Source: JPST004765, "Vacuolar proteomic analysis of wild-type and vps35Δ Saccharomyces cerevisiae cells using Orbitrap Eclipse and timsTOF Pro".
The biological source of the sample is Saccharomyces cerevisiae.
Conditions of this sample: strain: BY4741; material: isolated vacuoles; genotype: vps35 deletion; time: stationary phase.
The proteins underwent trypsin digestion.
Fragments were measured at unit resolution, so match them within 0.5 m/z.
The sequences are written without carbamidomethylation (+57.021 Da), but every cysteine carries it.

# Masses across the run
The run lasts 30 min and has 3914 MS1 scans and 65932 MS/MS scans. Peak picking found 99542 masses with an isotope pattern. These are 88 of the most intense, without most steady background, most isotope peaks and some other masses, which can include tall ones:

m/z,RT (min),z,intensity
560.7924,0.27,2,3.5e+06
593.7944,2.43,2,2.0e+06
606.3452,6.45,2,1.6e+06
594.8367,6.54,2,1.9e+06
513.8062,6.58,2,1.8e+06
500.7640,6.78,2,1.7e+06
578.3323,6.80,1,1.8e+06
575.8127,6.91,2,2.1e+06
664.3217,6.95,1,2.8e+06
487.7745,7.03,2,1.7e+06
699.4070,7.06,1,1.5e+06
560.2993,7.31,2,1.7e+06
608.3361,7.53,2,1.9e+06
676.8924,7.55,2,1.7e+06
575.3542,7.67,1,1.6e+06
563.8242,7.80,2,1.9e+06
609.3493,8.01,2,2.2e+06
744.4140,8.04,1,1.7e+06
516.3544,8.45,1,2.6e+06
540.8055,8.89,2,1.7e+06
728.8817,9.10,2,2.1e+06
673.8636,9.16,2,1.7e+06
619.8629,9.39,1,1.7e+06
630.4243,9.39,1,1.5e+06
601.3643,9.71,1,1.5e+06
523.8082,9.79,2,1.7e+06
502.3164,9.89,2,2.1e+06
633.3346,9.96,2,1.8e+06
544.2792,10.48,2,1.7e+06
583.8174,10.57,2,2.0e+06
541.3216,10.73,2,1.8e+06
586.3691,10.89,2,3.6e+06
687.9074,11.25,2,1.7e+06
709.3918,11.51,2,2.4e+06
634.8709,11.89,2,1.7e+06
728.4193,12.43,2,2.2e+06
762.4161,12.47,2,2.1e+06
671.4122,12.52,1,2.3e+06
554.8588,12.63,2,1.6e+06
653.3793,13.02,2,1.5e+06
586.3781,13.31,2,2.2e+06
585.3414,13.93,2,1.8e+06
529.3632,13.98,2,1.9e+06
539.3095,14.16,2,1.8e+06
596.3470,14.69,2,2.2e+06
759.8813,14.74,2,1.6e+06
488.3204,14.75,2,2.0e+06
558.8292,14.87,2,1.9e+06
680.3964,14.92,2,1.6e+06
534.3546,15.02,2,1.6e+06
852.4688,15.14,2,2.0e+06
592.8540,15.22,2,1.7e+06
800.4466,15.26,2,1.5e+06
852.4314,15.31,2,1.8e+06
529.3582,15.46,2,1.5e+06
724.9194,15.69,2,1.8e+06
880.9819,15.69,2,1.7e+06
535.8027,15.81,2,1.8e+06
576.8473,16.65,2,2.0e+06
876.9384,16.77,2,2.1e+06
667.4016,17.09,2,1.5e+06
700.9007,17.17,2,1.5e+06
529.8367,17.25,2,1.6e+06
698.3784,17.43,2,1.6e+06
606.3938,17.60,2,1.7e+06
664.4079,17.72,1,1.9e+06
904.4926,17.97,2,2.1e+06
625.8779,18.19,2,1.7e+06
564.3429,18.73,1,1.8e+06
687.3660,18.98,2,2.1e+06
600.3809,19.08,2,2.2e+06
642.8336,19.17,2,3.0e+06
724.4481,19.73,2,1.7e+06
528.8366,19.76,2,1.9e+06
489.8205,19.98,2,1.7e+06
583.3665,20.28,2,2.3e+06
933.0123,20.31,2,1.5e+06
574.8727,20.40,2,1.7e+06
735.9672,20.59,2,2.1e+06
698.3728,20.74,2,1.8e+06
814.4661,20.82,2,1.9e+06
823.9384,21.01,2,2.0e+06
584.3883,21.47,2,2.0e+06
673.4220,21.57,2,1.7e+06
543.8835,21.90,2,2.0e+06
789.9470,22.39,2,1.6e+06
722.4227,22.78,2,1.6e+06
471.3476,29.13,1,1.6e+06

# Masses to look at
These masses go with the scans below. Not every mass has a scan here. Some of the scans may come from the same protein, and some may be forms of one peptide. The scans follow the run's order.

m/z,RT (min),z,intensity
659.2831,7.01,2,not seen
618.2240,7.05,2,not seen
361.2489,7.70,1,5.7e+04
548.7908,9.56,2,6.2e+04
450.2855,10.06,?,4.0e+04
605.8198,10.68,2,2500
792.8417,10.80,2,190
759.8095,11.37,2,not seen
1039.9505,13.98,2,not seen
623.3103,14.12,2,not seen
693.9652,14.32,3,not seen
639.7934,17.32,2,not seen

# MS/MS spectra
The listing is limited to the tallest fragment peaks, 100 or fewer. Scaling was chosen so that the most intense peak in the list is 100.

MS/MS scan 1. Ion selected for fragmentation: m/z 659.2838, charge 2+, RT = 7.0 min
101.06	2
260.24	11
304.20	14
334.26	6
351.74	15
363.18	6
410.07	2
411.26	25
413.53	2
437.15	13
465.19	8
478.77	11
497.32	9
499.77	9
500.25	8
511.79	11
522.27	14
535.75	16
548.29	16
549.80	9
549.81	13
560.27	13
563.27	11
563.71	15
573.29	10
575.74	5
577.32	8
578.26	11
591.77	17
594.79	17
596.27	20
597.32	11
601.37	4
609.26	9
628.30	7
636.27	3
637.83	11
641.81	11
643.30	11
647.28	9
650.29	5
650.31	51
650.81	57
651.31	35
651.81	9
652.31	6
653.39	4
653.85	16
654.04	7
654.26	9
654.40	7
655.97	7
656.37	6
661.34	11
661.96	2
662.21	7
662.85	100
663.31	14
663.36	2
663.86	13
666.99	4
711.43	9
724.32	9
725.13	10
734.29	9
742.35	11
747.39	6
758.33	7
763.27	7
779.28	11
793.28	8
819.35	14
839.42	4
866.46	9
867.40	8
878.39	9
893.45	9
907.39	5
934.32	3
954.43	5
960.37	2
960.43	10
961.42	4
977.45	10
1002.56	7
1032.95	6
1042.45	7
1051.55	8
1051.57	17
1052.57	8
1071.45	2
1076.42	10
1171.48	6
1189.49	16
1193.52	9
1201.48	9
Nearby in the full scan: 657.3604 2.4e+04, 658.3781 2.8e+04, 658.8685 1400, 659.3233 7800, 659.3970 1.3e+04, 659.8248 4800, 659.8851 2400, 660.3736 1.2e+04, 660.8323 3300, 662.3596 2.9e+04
Candidates, best first:
1) KNDSMSEDYTK: highly likely
Peak labels: precursor-H2O++ at 650.31; y3 at 411.26; y10 at 1189.49; b6 at 663.31; y6 at 742.35; y8 at 960.43; y6-H2O at 724.32; a9 at 1042.45; b8 at 907.39; y8 isotope at 961.42; a1 at 101.06

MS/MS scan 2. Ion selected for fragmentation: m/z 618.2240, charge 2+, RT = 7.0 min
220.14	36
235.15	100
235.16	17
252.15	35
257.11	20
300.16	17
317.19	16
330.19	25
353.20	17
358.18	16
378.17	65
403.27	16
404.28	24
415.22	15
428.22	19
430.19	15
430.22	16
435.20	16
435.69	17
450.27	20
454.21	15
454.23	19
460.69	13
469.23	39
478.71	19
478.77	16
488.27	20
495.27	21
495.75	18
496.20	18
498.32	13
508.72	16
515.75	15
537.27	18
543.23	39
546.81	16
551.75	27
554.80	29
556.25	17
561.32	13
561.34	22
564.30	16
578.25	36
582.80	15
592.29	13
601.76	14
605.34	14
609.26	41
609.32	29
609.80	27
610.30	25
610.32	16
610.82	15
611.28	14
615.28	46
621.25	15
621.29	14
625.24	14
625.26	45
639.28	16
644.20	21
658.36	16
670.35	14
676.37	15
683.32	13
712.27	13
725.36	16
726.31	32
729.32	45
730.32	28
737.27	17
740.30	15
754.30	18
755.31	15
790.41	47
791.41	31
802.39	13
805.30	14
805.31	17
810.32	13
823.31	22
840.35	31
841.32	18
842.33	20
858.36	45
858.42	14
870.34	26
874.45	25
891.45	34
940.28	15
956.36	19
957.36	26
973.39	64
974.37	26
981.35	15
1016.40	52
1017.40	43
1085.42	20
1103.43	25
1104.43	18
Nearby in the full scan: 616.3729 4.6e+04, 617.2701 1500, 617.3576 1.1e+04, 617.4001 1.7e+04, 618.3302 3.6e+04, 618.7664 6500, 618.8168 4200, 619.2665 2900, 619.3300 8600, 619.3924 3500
Candidates, best first:
1) DFDENHEESN: almost certain
Peak labels: a2 at 235.15; b3 at 378.17; y8 at 973.39; b8 at 1016.40; y5 at 615.28; y6 at 729.32; y7 at 858.36; precursor-H2O++ at 609.26; y2 at 220.14; y6 isotope at 730.32; b7-NH3 at 870.34; y8 isotope at 974.37; b9 at 1103.43; b9-H2O at 1085.42; y8-NH3 at 956.36; b9 isotope at 1104.43; b6-H2O at 740.30; b5 at 621.25; y6-NH3 at 712.27

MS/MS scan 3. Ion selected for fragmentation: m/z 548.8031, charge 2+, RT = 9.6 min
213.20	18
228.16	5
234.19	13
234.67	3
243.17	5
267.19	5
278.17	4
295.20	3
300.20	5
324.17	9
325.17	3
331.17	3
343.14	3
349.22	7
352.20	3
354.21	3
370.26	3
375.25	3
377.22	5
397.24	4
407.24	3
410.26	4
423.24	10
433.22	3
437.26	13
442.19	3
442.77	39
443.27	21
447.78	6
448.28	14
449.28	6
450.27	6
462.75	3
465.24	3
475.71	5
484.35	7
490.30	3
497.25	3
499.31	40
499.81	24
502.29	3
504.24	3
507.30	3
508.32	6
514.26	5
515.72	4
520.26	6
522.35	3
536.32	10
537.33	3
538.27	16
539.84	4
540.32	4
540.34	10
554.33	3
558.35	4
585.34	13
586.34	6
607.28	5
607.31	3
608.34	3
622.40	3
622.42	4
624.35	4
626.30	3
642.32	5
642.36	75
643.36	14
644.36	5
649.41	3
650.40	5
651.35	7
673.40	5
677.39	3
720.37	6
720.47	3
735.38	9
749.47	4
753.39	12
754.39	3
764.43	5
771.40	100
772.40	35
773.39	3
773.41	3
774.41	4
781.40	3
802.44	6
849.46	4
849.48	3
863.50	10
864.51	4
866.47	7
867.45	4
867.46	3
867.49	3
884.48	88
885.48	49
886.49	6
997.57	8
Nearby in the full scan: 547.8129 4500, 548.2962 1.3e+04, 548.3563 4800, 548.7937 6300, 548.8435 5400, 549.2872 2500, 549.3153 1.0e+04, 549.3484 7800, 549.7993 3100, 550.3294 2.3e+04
Candidates, best first:
1) VLIEGHVDSK: almost certain
Peak labels: y7 at 771.40; y8 at 884.48; y6 at 642.36; y8 isotope at 885.48; y9++ at 499.31; y8++ at 442.77; y7 isotope at 772.40; b2 at 213.20; y6 isotope at 643.36; y4 at 448.28; b4-H2O at 437.26; y2 at 234.19; y5 at 585.34; y7-H2O at 753.39; b8 at 863.50; y9 at 997.57; y8-H2O at 866.47; y3 at 349.22; y5 isotope at 586.34; y4 isotope at 449.28; b8 isotope at 864.51; y6-H2O at 624.35; b6 at 649.41; y3-H2O at 331.17

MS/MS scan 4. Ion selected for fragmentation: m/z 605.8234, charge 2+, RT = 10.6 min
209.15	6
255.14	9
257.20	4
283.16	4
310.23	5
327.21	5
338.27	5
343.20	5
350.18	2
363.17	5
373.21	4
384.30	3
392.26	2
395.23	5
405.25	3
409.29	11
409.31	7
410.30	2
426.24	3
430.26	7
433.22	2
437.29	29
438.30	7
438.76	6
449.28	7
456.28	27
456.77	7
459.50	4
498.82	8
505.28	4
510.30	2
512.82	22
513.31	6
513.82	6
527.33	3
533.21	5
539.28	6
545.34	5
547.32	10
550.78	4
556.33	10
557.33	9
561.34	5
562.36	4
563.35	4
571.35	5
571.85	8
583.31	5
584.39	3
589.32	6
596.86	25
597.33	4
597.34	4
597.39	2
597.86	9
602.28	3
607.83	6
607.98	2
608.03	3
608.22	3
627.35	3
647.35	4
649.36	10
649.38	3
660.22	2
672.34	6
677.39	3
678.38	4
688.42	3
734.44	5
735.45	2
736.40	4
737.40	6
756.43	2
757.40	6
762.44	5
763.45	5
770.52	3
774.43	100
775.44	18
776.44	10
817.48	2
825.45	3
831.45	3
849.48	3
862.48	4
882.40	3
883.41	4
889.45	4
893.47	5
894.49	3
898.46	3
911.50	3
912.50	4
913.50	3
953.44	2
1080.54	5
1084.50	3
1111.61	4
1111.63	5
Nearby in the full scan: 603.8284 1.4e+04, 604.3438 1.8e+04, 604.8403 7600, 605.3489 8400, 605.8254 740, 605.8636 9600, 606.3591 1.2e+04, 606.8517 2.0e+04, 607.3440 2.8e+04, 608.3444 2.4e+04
Candidates, best first:
1) VSLHPDLSQSK: almost certain
Peak labels: y7 at 774.43; b4 at 437.29; y8++ at 456.28; precursor-H2O++ at 596.86; y9++ at 512.82; y7 isotope at 775.44; a4 at 409.29; y10-H2O++ at 547.32; b6 at 649.36; y10++ at 556.33; y4 at 449.28; b4 isotope at 438.30; y7-NH3 at 757.40; y8-H2O at 893.47; y5-NH3 at 545.34; y10 at 1111.63; b7 at 762.44; y8 at 911.50; b8-H2O at 831.45; b8 at 849.48; y6 at 677.39; y7-H2O at 756.43

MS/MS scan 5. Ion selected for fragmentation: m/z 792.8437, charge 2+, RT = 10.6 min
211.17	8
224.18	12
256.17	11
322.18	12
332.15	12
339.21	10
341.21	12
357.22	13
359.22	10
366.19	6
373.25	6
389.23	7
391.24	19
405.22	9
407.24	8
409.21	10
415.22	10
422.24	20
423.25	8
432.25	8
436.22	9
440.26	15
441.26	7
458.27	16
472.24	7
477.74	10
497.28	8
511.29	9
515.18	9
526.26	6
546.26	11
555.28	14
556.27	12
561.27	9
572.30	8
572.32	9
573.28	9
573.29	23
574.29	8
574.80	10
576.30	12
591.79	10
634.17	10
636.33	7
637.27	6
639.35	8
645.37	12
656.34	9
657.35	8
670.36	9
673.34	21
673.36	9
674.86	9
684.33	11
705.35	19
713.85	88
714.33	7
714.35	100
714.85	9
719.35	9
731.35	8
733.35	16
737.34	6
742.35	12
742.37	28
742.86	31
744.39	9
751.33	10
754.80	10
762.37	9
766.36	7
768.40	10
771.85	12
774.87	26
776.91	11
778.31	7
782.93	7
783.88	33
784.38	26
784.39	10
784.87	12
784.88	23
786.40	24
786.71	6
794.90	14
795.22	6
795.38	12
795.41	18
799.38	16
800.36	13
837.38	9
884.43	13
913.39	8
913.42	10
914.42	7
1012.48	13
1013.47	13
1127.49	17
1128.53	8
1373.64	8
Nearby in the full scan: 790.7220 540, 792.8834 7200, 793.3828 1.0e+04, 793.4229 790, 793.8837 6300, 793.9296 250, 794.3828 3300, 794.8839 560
Candidates, best first:
1) TGPTTDVNDNYEMK: almost certain
Peak labels: y12++ at 713.85; precursor-H2O++ at 783.88; y13++ at 742.37; b8 at 786.40; b6 at 573.29; y9 at 1127.49; y6 at 799.38; b5 at 458.27; b5-H2O at 440.26; b6-H2O at 555.28; b9-NH3 at 884.43; b4 at 357.22; y8 at 1012.48; y5 at 684.33; b3 at 256.17; b8-H2O at 768.40; y7 at 913.42; b4-H2O at 339.21; y3 at 407.24; y9 isotope at 1128.53; b6 isotope at 574.29; y7 isotope at 914.42; y3-H2O at 389.23

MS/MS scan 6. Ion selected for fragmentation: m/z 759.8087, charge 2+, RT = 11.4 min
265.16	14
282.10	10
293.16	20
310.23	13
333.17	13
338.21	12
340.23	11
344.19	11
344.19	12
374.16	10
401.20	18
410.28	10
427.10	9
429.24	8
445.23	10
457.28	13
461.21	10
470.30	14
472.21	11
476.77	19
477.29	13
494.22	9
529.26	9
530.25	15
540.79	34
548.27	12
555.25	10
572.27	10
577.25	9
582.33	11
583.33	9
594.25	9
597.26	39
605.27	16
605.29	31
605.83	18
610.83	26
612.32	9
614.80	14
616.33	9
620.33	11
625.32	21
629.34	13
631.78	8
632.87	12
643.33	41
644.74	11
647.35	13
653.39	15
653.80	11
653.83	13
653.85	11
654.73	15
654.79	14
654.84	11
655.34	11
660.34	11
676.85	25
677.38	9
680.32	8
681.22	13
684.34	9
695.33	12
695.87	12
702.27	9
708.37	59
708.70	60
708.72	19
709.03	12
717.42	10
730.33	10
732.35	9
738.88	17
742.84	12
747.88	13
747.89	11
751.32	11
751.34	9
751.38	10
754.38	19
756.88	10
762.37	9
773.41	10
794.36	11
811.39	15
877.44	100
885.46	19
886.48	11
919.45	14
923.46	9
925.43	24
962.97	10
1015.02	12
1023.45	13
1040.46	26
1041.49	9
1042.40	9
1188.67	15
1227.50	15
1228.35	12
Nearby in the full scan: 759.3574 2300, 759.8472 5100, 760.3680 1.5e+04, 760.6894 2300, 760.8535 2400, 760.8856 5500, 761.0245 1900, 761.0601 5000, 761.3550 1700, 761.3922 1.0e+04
Candidates, best first:
1) EYWDNNDSANYK: highly likely
Peak labels: b5 at 708.37; y9 at 1040.46; y8 at 925.43; b2 at 293.16; y7 at 811.39; a2 at 265.16; y4-H2O at 477.29; y2 at 310.23; y9-NH3 at 1023.45; y5 at 582.33; y7-NH3 or a6 at 794.36; b3-H2O at 461.21; y9 isotope at 1041.49; b4 at 594.25; a5 or y6-NH3 at 680.32

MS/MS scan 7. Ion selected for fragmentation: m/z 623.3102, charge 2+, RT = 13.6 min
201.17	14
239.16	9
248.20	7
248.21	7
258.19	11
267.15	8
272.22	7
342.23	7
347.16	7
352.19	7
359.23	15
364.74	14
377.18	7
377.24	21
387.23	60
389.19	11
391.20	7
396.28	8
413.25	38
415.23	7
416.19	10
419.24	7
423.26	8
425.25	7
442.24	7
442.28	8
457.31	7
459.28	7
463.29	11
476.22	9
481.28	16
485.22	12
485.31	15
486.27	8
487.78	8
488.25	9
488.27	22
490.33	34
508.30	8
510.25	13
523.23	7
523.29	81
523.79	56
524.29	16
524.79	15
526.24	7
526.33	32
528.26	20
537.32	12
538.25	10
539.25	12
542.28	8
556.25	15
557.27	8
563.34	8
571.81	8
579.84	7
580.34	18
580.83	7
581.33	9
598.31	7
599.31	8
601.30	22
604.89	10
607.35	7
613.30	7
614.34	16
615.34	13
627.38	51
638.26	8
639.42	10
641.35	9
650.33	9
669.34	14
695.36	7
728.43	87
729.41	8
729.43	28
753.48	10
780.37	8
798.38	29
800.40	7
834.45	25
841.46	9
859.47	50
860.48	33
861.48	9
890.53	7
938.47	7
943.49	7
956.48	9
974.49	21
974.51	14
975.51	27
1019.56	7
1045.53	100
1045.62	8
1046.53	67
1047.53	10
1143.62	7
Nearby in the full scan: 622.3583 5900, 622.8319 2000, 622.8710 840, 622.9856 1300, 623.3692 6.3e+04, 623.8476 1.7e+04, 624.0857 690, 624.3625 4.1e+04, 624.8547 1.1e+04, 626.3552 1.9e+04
Candidates, best first:
1) SIADMTHLETK: almost certain
Peak labels: y9 at 1045.53; y6 at 728.43; y9++ at 523.29; b4 at 387.23; y5 at 627.38; y7 at 859.47; y4 at 490.33; y7 isotope at 860.48; b6-H2O at 601.30; y3 at 377.24; y8 at 974.49; precursor-H2O++ at 614.34; a4 or y3-H2O at 359.23; y6++ at 364.74; b2 at 201.17; y7-H2O or a8 at 841.46; y8-H2O at 956.48; y8++ at 487.78; y6 isotope at 729.41; y10++ at 579.84; y2 at 248.21; b3 at 272.22

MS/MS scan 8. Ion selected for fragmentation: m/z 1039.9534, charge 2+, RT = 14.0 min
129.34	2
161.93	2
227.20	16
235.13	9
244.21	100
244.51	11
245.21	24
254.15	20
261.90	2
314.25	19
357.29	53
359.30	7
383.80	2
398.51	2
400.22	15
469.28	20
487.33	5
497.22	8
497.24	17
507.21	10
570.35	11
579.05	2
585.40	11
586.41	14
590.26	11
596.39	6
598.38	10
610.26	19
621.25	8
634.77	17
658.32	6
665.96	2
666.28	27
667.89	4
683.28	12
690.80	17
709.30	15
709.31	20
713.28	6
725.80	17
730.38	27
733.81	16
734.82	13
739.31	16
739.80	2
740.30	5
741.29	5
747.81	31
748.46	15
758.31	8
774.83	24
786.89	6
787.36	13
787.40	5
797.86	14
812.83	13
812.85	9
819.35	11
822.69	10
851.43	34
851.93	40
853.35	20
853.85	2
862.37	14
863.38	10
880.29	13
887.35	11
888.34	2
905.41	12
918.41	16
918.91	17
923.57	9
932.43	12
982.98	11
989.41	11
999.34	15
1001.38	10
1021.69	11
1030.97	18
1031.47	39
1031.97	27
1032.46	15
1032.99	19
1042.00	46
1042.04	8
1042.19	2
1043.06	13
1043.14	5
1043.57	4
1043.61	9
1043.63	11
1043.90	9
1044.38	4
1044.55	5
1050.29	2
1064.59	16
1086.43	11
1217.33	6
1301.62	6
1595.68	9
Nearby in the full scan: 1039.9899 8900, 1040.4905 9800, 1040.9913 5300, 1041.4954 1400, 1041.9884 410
Candidates, best first:
1) DFDENHEESNNYVEIPK: almost certain
Peak labels: y2 at 244.21; y3 at 357.29; y14++ at 851.43; b12++ at 747.81; y4-NH3 at 469.28; precursor-H2O++ at 1030.97; y2-NH3 at 227.20; y6 at 748.46; b8-NH3 at 999.34; y7 at 862.37; y5 at 585.40; b9-NH3 at 1086.43; b7 at 887.35; b4 at 507.21; a2 at 235.13; b5 at 621.25; b6 at 758.31; b10 at 1217.33; y13++ at 786.89; b6-NH3 at 741.29; b7 isotope at 888.34

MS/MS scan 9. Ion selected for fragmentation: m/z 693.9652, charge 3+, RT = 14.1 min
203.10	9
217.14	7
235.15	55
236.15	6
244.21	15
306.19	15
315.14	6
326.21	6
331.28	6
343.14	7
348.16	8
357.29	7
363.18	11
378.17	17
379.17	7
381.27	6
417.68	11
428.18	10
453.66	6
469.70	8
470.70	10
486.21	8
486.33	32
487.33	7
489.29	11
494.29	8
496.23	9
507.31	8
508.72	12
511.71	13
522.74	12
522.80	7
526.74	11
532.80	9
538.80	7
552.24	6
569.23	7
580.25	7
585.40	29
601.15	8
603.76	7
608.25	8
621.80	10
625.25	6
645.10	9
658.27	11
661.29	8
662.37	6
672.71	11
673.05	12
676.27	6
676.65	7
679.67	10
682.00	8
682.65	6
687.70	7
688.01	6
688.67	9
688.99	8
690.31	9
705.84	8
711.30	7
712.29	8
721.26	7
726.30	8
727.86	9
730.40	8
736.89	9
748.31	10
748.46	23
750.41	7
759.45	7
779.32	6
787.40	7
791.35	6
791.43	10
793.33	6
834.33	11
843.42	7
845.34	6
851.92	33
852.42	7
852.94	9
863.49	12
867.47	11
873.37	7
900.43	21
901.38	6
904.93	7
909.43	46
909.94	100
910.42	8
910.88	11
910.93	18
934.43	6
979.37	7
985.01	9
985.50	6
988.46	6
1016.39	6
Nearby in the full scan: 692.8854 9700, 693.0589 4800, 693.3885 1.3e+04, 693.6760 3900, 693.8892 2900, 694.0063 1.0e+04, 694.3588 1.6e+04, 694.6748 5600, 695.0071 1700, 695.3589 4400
Relative to scan 8, this peptide measures about 0.98 Da heavier. Recurring here: that scan's b4, b12++, y2, y3, y5, y6 and y14++.
Candidates, best first:
1) DFDENHEESNN(+0.98)YVEIPK: more likely than not
2) DFDENHEESN(+0.98)NYVEIPK: less likely
Peak labels for the first candidate: a2 at 235.15; y15++ at 909.43; y14++ at 851.92; y4 at 486.33; y5 at 585.40; y6 at 748.46; b3 at 378.17; y2 at 244.21; y7 at 863.49; b8++ at 508.72; y8++ or b4-H2O at 489.29; b12++ at 748.31; y9++ at 532.80; b4 at 507.31; y13++ at 787.40; y3 at 357.29; y4 isotope at 487.33; b9++ at 552.24; b8 at 1016.39

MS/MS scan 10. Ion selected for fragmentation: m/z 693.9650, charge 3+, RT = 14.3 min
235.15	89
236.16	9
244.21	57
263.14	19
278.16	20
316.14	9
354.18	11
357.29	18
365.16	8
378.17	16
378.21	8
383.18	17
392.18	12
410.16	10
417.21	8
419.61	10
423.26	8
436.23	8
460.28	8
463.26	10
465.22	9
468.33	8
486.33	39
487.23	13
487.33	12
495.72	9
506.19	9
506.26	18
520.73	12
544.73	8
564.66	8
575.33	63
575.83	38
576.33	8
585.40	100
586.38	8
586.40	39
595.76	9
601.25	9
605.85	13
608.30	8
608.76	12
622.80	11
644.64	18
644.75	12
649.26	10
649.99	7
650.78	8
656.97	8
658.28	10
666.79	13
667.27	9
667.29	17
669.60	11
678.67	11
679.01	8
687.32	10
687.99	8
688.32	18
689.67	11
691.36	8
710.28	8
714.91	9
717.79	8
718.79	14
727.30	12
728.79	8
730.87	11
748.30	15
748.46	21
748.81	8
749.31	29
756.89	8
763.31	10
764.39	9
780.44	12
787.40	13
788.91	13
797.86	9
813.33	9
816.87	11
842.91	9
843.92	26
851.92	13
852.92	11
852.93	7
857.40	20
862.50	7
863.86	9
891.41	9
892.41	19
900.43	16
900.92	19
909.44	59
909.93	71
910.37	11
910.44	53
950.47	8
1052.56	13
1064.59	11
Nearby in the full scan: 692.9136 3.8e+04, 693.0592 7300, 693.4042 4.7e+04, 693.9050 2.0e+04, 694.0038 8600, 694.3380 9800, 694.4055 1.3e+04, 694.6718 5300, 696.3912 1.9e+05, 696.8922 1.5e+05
Candidates, best first:
1) DFDENHEESN(+0.98)NYVEIPK: about even
2) DFDENHEESNN(+0.98)YVEIPK: less likely
3) DFDEN(+0.98)HEESNNYVEIPK: less likely
Peak labels for the first candidate: y5 at 585.40; a2 at 235.15; y15++ at 909.44; y2 at 244.21; y4 at 486.33; y6 at 748.46; b2 at 263.14; y3 at 357.29; b3 at 378.17; b12++ at 748.30; y13++ at 787.40; y14++ at 851.92; b11++ at 666.79; y4 isotope at 487.23; y9 at 1064.59; b13++ at 797.86; y4-H2O at 468.33; y5 isotope at 586.38; precursor-H2O+++ at 687.99; y7 at 862.50

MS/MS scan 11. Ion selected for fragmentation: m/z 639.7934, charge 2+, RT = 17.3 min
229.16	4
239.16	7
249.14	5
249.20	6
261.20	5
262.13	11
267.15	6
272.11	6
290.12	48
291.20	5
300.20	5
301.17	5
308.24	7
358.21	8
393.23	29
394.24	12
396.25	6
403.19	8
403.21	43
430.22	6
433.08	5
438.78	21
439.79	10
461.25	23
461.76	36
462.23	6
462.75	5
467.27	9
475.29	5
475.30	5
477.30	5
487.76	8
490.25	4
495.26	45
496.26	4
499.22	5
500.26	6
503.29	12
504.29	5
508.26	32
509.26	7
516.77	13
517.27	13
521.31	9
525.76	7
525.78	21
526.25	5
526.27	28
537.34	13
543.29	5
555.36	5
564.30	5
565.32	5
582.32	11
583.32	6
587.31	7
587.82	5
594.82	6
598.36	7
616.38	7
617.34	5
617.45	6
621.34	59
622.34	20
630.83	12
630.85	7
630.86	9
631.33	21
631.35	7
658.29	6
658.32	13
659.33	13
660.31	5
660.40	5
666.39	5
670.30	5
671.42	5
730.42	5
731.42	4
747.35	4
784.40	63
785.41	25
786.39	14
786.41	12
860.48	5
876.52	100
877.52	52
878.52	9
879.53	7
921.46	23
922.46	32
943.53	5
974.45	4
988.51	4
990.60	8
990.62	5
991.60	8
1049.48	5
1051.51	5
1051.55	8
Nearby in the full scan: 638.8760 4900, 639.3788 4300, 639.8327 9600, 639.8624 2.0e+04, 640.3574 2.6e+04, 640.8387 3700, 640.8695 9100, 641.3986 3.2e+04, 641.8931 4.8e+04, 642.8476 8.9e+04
Candidates, best first:
1) DLEHYIDSMR: almost certain
Peak labels: y6 at 784.40; y5 at 621.34; b4 at 495.26; y4 at 508.26; y3 at 393.23; y6 isotope at 785.41; y7 at 921.46; y7++ at 461.25; y8++ at 525.78; y5 isotope at 622.34; y8-H2O++ at 516.77; b5 at 658.32; precursor-H2O++ at 630.83; y9++ at 582.32; a4 at 467.27; b3 at 358.21; y4 isotope at 509.26; b4-H2O at 477.30; b2 at 229.16; y4-H2O at 490.25; b4 isotope at 496.26

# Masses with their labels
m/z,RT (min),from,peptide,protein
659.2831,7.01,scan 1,KNDSMSEDYTK,SNX4
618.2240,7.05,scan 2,DFDENHEESN,HXT4
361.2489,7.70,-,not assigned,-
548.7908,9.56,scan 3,VLIEGHVDSK,AHA1
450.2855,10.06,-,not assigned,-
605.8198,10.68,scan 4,VSLHPDLSQSK,SNX4
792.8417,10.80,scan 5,TGPTTDVNDNYEMK,PIG2
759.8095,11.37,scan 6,EYWDNNDSANYK,PIG2
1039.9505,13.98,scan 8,DFDENHEESNNYVEIPK,HXT4
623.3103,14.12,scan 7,SIADMTHLETK,BRE1
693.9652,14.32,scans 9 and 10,DFDENHEESNN(+0.98)YVEIPK (site uncertain),HXT4
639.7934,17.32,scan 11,DLEHYIDSMR,SNX4

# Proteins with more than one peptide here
- Scans 1, 4 and 11: 3 peptides of Sorting nexin-4 (SNX4, P47057). These scans cover residues 134-144, 218-228 and 282-291 of its 423 residues.
- Scans 2, 8, 9 and 10: 2 peptides of Low-affinity glucose transporter HXT4 (HXT4, P32467). These scans cover residues 46-62 of its 576 residues.
- Scans 5 and 6: 2 peptides of GSY2-interacting protein PIG2 (PIG2, P40187). These scans cover residues 495-506 and 516-529 of its 538 residues.